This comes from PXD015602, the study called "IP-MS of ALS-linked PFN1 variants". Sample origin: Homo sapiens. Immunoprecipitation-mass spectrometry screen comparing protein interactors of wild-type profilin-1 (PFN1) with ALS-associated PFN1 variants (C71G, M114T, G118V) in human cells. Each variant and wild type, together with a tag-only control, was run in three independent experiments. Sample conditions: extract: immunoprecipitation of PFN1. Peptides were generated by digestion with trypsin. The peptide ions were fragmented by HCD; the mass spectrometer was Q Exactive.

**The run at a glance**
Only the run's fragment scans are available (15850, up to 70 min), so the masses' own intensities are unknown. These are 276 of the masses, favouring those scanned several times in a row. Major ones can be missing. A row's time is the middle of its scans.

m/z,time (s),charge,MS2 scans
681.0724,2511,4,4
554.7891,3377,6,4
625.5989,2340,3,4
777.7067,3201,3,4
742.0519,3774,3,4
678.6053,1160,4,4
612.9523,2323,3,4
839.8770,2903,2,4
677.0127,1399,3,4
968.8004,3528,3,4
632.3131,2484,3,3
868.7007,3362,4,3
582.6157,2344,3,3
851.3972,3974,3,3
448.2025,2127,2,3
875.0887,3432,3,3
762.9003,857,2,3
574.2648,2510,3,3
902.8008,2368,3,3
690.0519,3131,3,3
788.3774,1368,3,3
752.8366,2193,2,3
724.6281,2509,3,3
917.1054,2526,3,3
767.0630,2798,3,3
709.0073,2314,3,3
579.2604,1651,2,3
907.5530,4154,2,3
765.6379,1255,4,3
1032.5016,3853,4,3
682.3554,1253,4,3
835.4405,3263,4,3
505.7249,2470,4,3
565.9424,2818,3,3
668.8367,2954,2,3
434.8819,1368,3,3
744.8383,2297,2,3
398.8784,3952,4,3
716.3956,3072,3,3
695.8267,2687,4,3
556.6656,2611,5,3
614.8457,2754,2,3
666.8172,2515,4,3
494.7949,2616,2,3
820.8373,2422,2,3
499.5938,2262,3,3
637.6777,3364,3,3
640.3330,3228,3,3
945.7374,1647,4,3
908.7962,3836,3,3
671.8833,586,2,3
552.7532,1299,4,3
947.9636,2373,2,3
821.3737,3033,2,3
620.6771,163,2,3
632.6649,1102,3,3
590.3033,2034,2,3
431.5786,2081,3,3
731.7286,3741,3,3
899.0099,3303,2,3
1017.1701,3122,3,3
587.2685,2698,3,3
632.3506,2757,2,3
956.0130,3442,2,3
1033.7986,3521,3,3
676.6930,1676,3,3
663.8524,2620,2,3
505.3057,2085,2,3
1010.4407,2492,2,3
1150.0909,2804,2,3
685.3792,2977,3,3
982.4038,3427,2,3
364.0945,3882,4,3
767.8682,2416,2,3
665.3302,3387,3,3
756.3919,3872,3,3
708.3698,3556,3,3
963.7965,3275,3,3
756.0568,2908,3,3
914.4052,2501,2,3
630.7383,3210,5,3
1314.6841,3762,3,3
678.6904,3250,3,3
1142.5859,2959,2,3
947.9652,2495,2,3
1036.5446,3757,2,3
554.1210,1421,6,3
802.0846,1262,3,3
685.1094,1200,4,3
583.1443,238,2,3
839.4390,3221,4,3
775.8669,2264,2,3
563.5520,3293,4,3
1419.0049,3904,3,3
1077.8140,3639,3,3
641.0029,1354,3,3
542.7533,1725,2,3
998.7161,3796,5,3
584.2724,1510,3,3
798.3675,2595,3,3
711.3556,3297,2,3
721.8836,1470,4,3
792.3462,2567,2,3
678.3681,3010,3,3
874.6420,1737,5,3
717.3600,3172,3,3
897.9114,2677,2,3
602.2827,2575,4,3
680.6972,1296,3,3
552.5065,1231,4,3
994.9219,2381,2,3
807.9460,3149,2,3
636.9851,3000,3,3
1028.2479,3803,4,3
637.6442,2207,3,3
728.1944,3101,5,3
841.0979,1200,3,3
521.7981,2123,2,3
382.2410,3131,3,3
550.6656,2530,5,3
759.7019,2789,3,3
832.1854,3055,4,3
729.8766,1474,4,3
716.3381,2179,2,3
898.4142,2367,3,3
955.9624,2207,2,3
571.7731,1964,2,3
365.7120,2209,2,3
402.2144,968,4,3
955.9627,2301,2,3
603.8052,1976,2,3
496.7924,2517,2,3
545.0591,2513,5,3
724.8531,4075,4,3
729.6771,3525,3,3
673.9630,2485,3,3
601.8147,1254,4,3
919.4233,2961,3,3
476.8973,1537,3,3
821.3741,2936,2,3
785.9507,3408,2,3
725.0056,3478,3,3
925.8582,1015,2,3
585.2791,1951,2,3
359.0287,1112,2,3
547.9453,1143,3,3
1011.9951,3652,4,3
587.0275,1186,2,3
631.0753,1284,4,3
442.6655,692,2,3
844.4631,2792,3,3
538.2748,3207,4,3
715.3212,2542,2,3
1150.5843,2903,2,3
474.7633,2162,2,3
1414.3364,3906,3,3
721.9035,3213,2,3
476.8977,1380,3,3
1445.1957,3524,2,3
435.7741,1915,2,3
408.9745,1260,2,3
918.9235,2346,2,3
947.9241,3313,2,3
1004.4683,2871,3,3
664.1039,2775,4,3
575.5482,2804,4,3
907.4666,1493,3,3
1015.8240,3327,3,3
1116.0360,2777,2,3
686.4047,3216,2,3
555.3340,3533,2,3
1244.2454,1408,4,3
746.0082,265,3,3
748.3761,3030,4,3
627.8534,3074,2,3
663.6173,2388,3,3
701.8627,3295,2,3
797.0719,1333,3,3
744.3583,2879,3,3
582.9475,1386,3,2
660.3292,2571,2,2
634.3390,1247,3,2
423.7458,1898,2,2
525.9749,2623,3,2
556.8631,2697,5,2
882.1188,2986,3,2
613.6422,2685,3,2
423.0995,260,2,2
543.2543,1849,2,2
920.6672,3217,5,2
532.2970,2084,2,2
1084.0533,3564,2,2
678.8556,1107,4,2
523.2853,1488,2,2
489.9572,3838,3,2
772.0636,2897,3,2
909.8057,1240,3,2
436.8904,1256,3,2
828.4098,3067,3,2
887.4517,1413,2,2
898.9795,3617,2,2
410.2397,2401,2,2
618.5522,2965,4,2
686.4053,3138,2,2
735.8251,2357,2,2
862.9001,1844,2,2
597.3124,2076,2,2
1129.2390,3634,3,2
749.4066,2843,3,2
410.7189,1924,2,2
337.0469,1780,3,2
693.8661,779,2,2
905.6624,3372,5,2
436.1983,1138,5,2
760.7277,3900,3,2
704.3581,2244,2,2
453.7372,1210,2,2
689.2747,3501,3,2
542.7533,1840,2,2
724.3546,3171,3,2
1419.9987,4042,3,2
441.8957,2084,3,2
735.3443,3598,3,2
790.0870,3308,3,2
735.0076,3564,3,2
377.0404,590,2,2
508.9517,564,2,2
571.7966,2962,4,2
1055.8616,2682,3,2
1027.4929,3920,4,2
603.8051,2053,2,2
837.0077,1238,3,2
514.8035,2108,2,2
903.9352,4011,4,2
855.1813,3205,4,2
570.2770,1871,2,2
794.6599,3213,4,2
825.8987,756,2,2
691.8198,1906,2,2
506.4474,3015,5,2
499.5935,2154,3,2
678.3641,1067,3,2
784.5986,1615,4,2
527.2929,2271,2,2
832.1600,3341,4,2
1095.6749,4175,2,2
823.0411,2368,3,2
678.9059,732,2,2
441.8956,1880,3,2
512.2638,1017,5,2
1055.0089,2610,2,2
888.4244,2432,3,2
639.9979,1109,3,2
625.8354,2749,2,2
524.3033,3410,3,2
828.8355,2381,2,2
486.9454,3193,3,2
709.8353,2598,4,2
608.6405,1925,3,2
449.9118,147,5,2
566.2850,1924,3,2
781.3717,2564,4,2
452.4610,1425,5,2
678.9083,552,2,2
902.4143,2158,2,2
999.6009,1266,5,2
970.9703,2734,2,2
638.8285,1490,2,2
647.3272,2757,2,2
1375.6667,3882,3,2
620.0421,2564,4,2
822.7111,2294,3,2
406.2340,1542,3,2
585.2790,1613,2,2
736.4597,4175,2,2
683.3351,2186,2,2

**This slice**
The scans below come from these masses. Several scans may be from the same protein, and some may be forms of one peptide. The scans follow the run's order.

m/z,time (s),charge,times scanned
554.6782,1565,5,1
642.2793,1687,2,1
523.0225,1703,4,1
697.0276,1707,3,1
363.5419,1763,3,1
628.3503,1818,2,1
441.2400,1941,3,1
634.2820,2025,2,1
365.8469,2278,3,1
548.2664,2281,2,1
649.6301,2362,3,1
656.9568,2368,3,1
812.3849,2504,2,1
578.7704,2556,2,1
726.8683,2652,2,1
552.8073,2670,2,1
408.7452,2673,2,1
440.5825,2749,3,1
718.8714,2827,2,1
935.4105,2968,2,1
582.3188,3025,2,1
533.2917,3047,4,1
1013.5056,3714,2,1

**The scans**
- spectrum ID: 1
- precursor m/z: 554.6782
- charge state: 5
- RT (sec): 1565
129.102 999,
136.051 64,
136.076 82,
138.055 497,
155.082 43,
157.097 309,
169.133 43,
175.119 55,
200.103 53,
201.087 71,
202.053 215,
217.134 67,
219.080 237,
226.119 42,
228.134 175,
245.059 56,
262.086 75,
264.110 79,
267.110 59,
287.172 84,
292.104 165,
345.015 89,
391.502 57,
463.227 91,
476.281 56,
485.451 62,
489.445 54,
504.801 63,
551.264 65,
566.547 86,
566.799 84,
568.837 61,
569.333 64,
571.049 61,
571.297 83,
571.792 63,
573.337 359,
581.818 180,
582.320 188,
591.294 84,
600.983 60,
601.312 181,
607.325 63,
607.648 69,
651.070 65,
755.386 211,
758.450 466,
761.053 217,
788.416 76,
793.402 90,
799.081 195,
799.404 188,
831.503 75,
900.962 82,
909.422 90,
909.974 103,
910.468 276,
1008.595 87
Call: GVAM[+15.9949]NPVEHP[+15.9949]FGGGNHQHIGKPSTIR
Posterior probability: 0.20
Not ruled out: GVAM[+15.9949]NPVEHPFGGGNH[+15.9949]QHIGKPSTIR, probability 0.10
Labelled peaks (top candidate):
ion	m/z
a2	129.102
y7	758.450
y5	573.337
b2	157.097
int. AM[+15.9949]	219.080
y21(3+)	761.053
y22(3+)	799.081
b3	228.134
y17(2+)	909.974
int. PVEH	463.227
y9	1008.595
y5(2+)	287.172
y17-18(2+)	900.962
int. M[+15.9949]N	262.086
y10(2+) 13C	569.333
y9(2+)	504.801
y10(2+)	568.837
int. EH	267.110
y4	476.281
y1	175.119

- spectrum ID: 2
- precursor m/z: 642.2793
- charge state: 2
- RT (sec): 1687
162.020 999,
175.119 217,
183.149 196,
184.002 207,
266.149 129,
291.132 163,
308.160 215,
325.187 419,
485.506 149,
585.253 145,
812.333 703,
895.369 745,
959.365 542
Call: NPIM[+15.9949]SQC[+57.0215]FDR
Posterior probability: 0.90
Labelled peaks:
ion	m/z
y7-64	895.369
y6	812.333
y7	959.365
b3	325.187
y1	175.119
b3-17	308.160
y9(2+)	585.253

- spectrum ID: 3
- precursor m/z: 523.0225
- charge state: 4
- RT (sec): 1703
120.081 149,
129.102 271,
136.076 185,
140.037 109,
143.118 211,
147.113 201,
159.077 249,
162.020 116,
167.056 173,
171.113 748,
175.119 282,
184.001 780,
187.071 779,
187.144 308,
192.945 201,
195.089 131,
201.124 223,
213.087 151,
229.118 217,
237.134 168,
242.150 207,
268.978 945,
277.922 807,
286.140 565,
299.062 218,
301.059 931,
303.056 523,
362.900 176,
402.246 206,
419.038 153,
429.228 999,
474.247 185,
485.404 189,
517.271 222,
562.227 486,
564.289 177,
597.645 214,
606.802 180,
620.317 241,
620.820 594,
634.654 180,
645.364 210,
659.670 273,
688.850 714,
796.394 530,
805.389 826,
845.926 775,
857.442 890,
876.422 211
Call: LGEVVNTHGPVEPDKDNIR
Posterior probability: 0.99
Labelled peaks:
ion	m/z
y7(2+)	429.228
y7	857.442
y15(2+)	845.926
b2	171.113
y12(2+)	688.850
int. GEV	286.140
y14(2+)	796.394
y1	175.119
y11(2+)	620.317
y4	517.271
a2	143.118
y5	645.364
y3	402.246
y15(3+)	564.289

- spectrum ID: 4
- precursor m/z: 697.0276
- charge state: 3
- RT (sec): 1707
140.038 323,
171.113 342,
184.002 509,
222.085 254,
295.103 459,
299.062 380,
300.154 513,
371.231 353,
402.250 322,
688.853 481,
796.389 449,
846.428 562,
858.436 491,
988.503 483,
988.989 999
Same neutral mass as scan 3, in a different charge state and at about the same time. The peaks in common include scan 3's b2, y3, y12(2+) and y14(2+).
Call: LGEVVNTHGPVEPDKDNIR
Posterior probability: 0.90
Labelled peaks:
ion	m/z
b3	300.154
y18(2+)	988.503
y12(2+)	688.853
y14(2+)	796.389
b2	171.113
y3	402.250

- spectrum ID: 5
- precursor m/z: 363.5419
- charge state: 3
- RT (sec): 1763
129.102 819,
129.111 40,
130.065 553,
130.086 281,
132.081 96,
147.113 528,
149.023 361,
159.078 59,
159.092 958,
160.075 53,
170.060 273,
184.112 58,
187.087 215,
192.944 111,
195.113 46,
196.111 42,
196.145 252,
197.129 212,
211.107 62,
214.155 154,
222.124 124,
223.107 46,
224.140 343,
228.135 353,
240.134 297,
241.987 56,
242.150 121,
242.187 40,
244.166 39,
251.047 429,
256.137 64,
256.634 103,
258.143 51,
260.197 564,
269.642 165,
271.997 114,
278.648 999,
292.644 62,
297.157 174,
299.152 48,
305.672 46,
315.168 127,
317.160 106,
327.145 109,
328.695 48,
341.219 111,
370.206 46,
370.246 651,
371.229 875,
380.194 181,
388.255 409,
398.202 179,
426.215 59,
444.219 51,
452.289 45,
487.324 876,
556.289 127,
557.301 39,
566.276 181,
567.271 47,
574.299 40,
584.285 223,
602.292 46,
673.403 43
Call: EKGTWVQLK
Posterior probability: 0.99
Labelled peaks:
ion	m/z
immonium W	159.092
y4	487.324
y3-17	371.229
y1-18	129.102
y3-18	370.246
y2	260.197
y1	147.113
y3	388.255
int. VQ	228.135
b2-18	240.134
y1-17	130.086
b5-18	584.285
b4-18	398.202
b3-18	297.157
int. QL-28	214.155
b3	315.168
int. QL	242.150
int. VQL	341.219
b5-18(2+)	292.644
int. GT	159.078
b2	258.143
y5-17(2+)	328.695
b5	602.292
y5	673.403
y2-18	242.187
a5	574.299
y4(2+)	244.166

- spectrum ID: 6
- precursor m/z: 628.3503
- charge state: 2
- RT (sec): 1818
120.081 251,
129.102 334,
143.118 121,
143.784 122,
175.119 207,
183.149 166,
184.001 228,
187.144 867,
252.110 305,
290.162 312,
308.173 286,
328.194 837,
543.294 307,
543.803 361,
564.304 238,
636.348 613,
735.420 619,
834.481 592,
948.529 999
Call: GLHNVVYGIQR
Posterior probability: 0.99
Labelled peaks:
ion	m/z
y8	948.529
y6	735.420
y5	636.348
y7	834.481
b3-18	290.162
y9(2+)	543.294
int. HN	252.110
b3	308.173
y1	175.119
a2	143.118

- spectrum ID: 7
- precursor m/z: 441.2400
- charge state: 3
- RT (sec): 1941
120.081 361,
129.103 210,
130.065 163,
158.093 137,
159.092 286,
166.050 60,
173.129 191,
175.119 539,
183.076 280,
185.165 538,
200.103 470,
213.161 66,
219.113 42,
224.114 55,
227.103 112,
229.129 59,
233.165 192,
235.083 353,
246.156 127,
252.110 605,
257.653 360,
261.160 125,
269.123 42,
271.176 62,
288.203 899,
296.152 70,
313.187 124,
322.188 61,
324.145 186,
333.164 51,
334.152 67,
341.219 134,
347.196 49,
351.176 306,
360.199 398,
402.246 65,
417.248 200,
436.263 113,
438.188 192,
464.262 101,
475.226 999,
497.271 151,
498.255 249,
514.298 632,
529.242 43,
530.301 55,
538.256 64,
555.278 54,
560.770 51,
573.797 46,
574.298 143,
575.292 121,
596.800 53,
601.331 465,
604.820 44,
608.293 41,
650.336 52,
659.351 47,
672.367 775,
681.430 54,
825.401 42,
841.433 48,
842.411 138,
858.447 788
Call: IVNHWASPELR
Posterior probability: 0.99
Labelled peaks:
ion	m/z
y2	288.203
y7	858.447
y6	672.367
y4	514.298
int. NH	252.110
y1	175.119
a2	185.165
y5	601.331
y4(2+)	257.653
int. VNH	351.176
immonium W	159.092
y8(2+)	498.255
y3	417.248
int. NHW	438.188
int. HW	324.145
y4-17	497.271
b10(2+)	574.298
y1-17	158.093
int. PE	227.103
b4	464.262
int. HW-28	296.152
b2	213.161
y2-17	271.176
int. NH-28	224.114
y9(2+)	555.278
b5	650.336

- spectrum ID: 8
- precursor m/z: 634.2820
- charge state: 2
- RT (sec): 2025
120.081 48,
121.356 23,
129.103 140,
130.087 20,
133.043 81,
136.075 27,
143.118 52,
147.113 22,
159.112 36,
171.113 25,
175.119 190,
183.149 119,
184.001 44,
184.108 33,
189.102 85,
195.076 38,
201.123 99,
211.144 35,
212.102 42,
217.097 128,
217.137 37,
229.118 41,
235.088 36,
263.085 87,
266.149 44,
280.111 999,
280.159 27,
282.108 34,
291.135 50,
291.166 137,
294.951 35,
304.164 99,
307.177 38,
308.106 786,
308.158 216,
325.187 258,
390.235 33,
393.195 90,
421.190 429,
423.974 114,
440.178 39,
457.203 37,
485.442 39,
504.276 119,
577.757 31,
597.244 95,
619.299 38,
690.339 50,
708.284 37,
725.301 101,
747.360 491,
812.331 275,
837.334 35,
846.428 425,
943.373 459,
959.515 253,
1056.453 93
Against scan 2, the neutral mass is about 15.99 Da lighter. The peaks in common include that scan's b3, y1 and y6. Moved by the same mass: scan 2's y7 to 943.373.
Call: NPIMSQC[+57.0215]FDR
Posterior probability: 0.99
Labelled peaks:
ion	m/z
y7	943.373
y6	812.331
b3	325.187
b3-17	308.158
y1	175.119
y5	725.301
y4	597.244
y8	1056.453
immonium C(cam)	133.043
immonium F	120.081
b2	212.102
b3-18	307.177
b2-17	195.076
a2	184.108
Likely also present: C[+57.0215]FIVGADNVGSK (2+), giving y1 147.113, y3 291.166, b2 308.106, y4 390.235, b3 421.190, y5 504.276, y6 619.299, y7 690.339, y8 747.360, y9 846.428, y10 959.515

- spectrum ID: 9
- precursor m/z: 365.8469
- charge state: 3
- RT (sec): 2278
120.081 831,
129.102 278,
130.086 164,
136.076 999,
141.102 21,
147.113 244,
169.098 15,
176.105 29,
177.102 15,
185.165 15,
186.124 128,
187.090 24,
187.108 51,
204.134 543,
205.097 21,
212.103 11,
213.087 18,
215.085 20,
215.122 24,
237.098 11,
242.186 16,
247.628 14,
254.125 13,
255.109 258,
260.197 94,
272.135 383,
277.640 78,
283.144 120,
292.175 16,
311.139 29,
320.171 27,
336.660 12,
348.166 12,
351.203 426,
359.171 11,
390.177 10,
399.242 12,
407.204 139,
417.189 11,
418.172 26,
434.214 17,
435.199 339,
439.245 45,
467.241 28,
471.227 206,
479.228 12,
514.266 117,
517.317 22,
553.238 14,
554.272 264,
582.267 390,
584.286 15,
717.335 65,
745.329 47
Call: DRYFYFGK
Posterior probability: 0.99
Labelled peaks:
ion	m/z
immonium Y	136.076
immonium F	120.081
y2	204.134
y3	351.203
b4	582.267
b2	272.135
b3	435.199
y1-18	129.102
a4	554.272
b2-17	255.109
y1	147.113
y1-17	130.086
a3	407.204
y2-18	186.124
int. YF-28	283.144
y4	514.266
a5	717.335
y2-17	187.108
b5	745.329
y3(2+)	176.105
int. YF	311.139
int. RYF	467.241
int. RY	320.171
b3-17	418.172
int. FG	205.097
int. RY-28	292.175
int. FG-28	177.102
b2-18	254.125
b3-18	417.189

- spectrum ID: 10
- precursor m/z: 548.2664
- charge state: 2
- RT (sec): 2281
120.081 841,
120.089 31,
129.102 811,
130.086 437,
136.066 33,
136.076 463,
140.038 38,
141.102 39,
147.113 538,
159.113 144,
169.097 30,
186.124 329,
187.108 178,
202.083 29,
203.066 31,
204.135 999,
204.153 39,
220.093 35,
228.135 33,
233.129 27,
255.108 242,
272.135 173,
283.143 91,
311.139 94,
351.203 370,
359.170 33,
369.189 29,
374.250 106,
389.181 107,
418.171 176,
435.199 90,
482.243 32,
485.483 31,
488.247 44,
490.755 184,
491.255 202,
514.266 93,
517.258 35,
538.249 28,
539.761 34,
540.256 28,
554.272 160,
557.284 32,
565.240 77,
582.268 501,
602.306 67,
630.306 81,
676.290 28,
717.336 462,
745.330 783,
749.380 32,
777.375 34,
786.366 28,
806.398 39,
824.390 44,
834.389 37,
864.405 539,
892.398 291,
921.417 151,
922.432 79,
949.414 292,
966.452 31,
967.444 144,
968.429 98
Same neutral mass as scan 9, at another charge and at about the same time. The peaks in common include scan 9's b2, b3, b4, b5, y1, y2, y3 and y4.
Call: DRYFYFGK
Posterior probability: 0.99
Labelled peaks:
ion	m/z
y2	204.135
immonium F	120.081
y1-18	129.102
b5	745.330
a6	864.405
y1	147.113
b4	582.268
immonium Y	136.076
a5	717.336
y1-17	130.086
y3	351.203
y2-18	186.124
b7	949.414
b6	892.398
b2-17	255.108
y7(2+) 13C	491.255
y7(2+)	490.755
y2-17	187.108
b3-17	418.171
b2	272.135
a4	554.272
int. YF	311.139
y4	514.266
int. YF-28	283.143
b3	435.199
int. RYFY	630.306
b4-17	565.240
y7-17(2+)	482.243

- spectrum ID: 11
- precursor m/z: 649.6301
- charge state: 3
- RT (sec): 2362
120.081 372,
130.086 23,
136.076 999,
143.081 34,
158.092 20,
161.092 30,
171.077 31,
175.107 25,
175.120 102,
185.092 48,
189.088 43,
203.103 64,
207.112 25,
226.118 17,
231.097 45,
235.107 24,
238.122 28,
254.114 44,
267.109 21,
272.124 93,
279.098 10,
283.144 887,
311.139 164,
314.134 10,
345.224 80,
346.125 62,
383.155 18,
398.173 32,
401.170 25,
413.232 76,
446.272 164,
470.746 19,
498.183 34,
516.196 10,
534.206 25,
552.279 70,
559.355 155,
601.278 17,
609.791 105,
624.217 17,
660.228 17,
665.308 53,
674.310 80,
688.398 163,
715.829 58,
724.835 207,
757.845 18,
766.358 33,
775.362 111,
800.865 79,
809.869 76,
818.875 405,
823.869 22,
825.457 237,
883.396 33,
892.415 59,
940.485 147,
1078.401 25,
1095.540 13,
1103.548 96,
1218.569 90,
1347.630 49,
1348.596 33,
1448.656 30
Call: YFSTTEDYDHEITGLR
Posterior probability: 0.99
Labelled peaks:
ion	m/z
immonium Y	136.076
a2	283.144
y14(2+)	818.875
immonium F	120.081
y7	825.457
y12(2+)	724.835
b2	311.139
y4	446.272
y6	688.398
y5	559.355
y8	940.485
y13(2+)	775.362
y10(2+)	609.791
y1	175.120
y9	1103.548
y10	1218.569
y11(2+)	674.310
y3	345.224
y14-18(2+)	809.869
y7(2+)	413.232
y9(2+)	552.279
int. TT	203.103
int. TED	346.125
y15(2+)	892.415
y12-18(2+)	715.829
y11-18(2+)	665.308
y11	1347.630
int. TT-18	185.092
int. TE	231.097
int. ST	189.088
y15-18(2+)	883.396
y13-18(2+)	766.358
b3	398.173
int. ST-18	171.077
y12	1448.656
int. ST-28	161.092
int. FS-28	207.112
int. TT-28	175.107
int. FS	235.107
int. HE	267.109
y1-17	158.092
y8(2+)	470.746
y10-17(2+)	601.278
int. DY	279.098

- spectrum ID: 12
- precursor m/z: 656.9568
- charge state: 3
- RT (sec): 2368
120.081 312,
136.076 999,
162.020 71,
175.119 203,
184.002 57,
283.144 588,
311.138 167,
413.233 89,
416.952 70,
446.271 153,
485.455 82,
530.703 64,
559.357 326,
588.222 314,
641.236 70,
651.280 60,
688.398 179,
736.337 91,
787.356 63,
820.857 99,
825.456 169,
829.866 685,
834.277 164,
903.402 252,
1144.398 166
Call: YFSTTEDYDHEITGLR, carrying a sodium ion in place of a proton (+21.982 Da) at an undetermined site
Posterior probability: 0.40
Labelled peaks:
ion	m/z
immonium Y	136.076
y14(2+)	829.866
a2	283.144
y5	559.357
immonium F	120.081
y15(2+)	903.402
y1	175.119
y6	688.398
y7	825.456
b2	311.138
b9	1144.398
y4	446.271
y14-18(2+)	820.857
y7(2+)	413.233
b10(2+)	641.236
precursor-17(3+)	651.280

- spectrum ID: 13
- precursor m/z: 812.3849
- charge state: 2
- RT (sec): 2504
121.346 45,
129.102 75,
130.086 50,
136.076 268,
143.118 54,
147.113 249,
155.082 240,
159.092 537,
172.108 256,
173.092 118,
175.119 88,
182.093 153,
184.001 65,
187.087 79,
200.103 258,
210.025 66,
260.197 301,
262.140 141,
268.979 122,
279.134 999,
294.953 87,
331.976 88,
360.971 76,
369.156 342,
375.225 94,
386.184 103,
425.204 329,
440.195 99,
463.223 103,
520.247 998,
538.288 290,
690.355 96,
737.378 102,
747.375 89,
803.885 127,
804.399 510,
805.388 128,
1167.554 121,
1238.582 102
Call: QAWATDDVAQIYDK
Posterior probability: 0.99
Labelled peaks:
ion	m/z
immonium W	159.092
b3-17	369.156
y3	425.204
y4	538.288
immonium Y	136.076
b2	200.103
a2	172.108
y1	147.113
int. AT-18	155.082
b2-18	182.093
y2	262.140
y10	1167.554
int. AT	173.092
b3	386.184
y11	1238.582
y6	737.378
b4-17	440.195
y1-18	129.102
y1-17	130.086

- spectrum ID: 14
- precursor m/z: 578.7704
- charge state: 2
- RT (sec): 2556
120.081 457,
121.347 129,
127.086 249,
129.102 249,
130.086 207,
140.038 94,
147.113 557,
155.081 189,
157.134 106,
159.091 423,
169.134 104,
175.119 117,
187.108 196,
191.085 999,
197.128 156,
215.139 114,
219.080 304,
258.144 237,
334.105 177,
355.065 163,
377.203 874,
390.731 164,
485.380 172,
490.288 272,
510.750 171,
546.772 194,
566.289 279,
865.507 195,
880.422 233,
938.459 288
Call: M[+15.9949]ADFWLTEK
Posterior probability: 0.99
Labelled peaks:
ion	m/z
a2	191.085
y3	377.203
y1	147.113
immonium F	120.081
immonium W	159.091
b2	219.080
y7	938.459
y4	490.288
y1-18	129.102
y2-18	258.144
y1-17	130.086
precursor-64(2+)	546.772
b2-64	155.081
b3	334.105
int. LT-18	197.128
int. LT	215.139

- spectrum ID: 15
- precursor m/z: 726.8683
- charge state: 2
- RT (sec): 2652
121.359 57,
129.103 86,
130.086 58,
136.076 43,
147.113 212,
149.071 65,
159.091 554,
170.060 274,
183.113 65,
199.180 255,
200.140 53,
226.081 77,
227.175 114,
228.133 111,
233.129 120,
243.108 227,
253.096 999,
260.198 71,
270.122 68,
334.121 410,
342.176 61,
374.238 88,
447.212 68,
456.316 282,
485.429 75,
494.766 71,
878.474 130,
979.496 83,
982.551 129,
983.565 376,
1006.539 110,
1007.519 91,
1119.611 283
Call: WM[+15.9949]IQYNNLNLK
Posterior probability: 0.99
Labelled peaks:
ion	m/z
immonium W	159.091
b2	334.121
y9	1119.611
y1	147.113
y7	878.474
y8	1006.539
y3	374.238
y1-18	129.103
y2	260.198
b3	447.212
b2-64	270.122
int. NNL	342.176
y1-17	130.086
immonium Y	136.076

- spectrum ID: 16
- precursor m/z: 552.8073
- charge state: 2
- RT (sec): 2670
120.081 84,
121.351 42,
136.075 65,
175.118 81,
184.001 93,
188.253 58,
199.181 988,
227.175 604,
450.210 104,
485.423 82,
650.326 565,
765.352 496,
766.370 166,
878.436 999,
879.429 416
Call: ILLDSLSGMR
Posterior probability: 0.99
Labelled peaks:
ion	m/z
y8	878.436
a2	199.181
b2	227.175
y6	650.326
y7	765.352
y4	450.210
y1	175.118

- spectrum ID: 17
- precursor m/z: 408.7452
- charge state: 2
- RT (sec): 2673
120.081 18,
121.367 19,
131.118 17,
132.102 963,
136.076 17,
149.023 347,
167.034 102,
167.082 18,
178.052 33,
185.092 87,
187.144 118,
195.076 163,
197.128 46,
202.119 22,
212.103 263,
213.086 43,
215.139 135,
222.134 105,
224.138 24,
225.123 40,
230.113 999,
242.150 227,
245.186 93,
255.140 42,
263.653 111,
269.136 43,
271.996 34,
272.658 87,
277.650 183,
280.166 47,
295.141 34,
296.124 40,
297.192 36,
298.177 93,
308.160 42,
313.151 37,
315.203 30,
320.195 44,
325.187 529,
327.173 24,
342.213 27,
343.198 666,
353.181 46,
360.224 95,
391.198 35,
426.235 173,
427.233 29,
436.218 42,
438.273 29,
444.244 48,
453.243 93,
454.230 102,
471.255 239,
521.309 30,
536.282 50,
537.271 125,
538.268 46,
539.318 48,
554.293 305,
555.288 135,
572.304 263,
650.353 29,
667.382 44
Call: TQLQTLI
Posterior probability: 0.98
Labelled peaks:
ion	m/z
b2	230.113
y1	132.102
b3	343.198
b3-18	325.187
b5-18	554.293
b5	572.304
b2-18	212.103
b4	471.255
int. QL	242.150
int. TL	215.139
int. TL-28	187.144
b4-17	454.230
y2	245.186
b4-18	453.243
int. TL-18	197.128
b6-18	667.382
b2-17	213.086
a3	315.203
a2	202.119

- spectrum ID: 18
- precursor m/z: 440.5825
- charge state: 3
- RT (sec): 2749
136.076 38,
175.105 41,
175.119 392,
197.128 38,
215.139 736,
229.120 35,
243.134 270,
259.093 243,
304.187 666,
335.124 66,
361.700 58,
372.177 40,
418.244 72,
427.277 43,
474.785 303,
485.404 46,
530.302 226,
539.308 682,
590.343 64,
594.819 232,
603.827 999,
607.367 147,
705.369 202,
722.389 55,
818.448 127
Call: IEEILDYLRR
Posterior probability: 0.99
Labelled peaks:
ion	m/z
y9(2+)	603.827
a2	215.139
y8(2+)	539.308
y4(2+)	304.187
y1	175.119
y7(2+)	474.785
b2	243.134
int. EE	259.093
y9-18(2+)	594.819
y8-18(2+)	530.302
y5-17	705.369
y4	607.367
y6-17	818.448
y6(2+)	418.244
y4-17	590.343
y5(2+)	361.700
y5	722.389
y3-17	427.277
b3	372.177
immonium Y	136.076
int. LD	229.120

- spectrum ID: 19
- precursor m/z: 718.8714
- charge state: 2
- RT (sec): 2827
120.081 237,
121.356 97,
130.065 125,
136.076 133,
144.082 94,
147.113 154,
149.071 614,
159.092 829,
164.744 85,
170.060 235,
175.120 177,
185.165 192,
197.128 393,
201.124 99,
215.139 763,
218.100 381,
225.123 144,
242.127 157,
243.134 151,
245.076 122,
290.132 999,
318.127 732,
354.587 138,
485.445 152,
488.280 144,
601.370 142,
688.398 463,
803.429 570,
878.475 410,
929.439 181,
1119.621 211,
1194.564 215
Against scan 15, the neutral mass is about 15.99 Da lighter. Recurring here: that scan's y1, y7 and y9. Moved by the same mass: scan 15's b2 to 318.127.
Call: WMIQYNNLNLK
Posterior probability: 0.90
Labelled peaks:
ion	m/z
a2	290.132
immonium W	159.092
b2	318.127
y7	878.475
y9	1119.621
y1	147.113
y5	601.370
immonium Y	136.076

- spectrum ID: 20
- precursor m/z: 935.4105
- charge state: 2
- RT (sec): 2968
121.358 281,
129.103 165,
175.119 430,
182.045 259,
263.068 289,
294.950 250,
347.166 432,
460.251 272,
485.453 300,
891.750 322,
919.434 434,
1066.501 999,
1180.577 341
Call: DM[+15.9949]NQGELFDC[+57.0215]ALLGDR
Posterior probability: 0.90
Labelled peaks:
ion	m/z
y9	1066.501
y8	919.434
y3	347.166
y1	175.119
b2	263.068
y4	460.251

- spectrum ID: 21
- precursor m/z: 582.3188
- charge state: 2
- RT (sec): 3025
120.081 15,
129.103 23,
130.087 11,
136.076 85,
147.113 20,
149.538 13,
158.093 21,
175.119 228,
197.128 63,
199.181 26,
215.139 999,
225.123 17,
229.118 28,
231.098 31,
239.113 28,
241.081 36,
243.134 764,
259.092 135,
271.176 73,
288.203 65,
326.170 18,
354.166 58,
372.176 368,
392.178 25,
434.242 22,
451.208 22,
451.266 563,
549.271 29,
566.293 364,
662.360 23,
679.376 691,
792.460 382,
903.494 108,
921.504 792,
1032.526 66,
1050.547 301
Against scan 18, the neutral mass is about 156.10 Da lighter. Shared peaks include scan 18's b2, b3 and y1. Moved by the same mass: scan 18's y4 to 451.266 (y3 here), y5 to 566.293 (y4 here).
Call: IEEILDYLR
Posterior probability: 0.99
Labelled peaks:
ion	m/z
a2	215.139
y7	921.504
b2	243.134
y5	679.376
y3	451.266
y6	792.460
b3	372.176
y4	566.293
y8	1050.547
y1	175.119
int. EE	259.092
y7-18	903.494
immonium Y	136.076
y2-17	271.176
y2	288.203
b3-18	354.166
int. EE-18	241.081
int. EE-28	231.098
y4-17	549.271
int. LD	229.118
y3-17	434.242
y1-17	158.093
b2-18	225.123

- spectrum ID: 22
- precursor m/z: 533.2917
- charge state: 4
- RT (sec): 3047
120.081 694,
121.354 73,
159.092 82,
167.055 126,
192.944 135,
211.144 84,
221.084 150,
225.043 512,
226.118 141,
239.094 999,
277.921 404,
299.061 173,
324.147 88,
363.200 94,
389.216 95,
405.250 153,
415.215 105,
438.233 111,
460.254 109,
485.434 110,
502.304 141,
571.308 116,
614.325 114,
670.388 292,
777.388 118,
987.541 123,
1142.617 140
Call: IPPPPPAPYGPGIFPPPPPQP
Posterior probability: 0.90
Labelled peaks:
ion	m/z
immonium F	120.081
b7	670.388
b4	405.250
b5	502.304
y2-18	226.118
b10	987.541
y4	438.233
int. PPPPA	460.254
int. PPPP	389.216
b2	211.144

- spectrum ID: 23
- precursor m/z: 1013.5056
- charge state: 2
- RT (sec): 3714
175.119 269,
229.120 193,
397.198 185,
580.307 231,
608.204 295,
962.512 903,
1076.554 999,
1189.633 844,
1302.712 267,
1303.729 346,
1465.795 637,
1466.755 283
Call: VENSMYIINPWVYLER
Posterior probability: 0.99
Labelled peaks:
ion	m/z
y8	1076.554
y7	962.512
y9	1189.633
y11	1465.795
y1	175.119
y10	1302.712
y4	580.307
b2	229.120

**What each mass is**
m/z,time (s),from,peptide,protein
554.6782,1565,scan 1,GVAM[+15.9949]NPVEHP[+15.9949]FGGGNHQHIGKPSTIR (only a guess),"RPL8, if the peptide is right"
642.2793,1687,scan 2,NPIM[+15.9949]SQC[+57.0215]FDR,MYO1C
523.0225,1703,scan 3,LGEVVNTHGPVEPDKDNIR,NMT1
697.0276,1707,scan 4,LGEVVNTHGPVEPDKDNIR,NMT1
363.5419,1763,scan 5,EKGTWVQLK,RPL21
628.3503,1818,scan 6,GLHNVVYGIQR,CNOT1
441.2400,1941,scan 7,IVNHWASPELR,SEC16A
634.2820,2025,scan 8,NPIMSQC[+57.0215]FDR,MYO1C
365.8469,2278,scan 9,DRYFYFGK,ZG16B
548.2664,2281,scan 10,DRYFYFGK,ZG16B
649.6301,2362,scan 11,YFSTTEDYDHEITGLR,ZG16B
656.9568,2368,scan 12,YFSTTEDYDHEITGLR with a sodium ion in place of a proton (+21.982 Da); the site is not settled (only a guess),"ZG16B, if the peptide is right"
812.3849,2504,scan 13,QAWATDDVAQIYDK,CNOT1
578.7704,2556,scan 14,M[+15.9949]ADFWLTEK,MRPL17
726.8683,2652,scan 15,WM[+15.9949]IQYNNLNLK,MTHFD1
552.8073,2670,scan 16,ILLDSLSGMR,VCPIP1
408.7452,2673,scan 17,TQLQTLI,BPIFA2 (or a close relative)
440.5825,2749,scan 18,IEEILDYLRR,CA6
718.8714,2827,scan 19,WMIQYNNLNLK,MTHFD1
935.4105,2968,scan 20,DM[+15.9949]NQGELFDC[+57.0215]ALLGDR,VCPIP1
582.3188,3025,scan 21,IEEILDYLR,CA6
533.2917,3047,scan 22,IPPPPPAPYGPGIFPPPPPQP,SMR3B
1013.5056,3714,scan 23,VENSMYIINPWVYLER,LEG1

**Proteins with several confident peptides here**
- Scans 6 and 13: 2 peptides of CCR4-NOT transcription complex subunit 1 (CNOT1, A5YKK6). These scans cover residues 373-383 and 1601-1614 of its 2376 residues.
- Scans 9, 10 and 11: 2 peptides of Pancreatic adenocarcinoma up-regulated factor (ZG16B, Q96DA0). These scans cover residues 27-42 and 104-111 of its 172 residues. Scan 12 may belong here too.
- Scans 16 and 20: 2 peptides of Deubiquitinating protein VCPIP1 (VCPIP1, Q96JH7). These scans cover residues 151-166 and 304-313 of its 1222 residues.
- Scans 18 and 21: 2 peptides of Carbonic anhydrase 6 (CA6, P23280). These scans cover residues 296-305 of its 308 residues.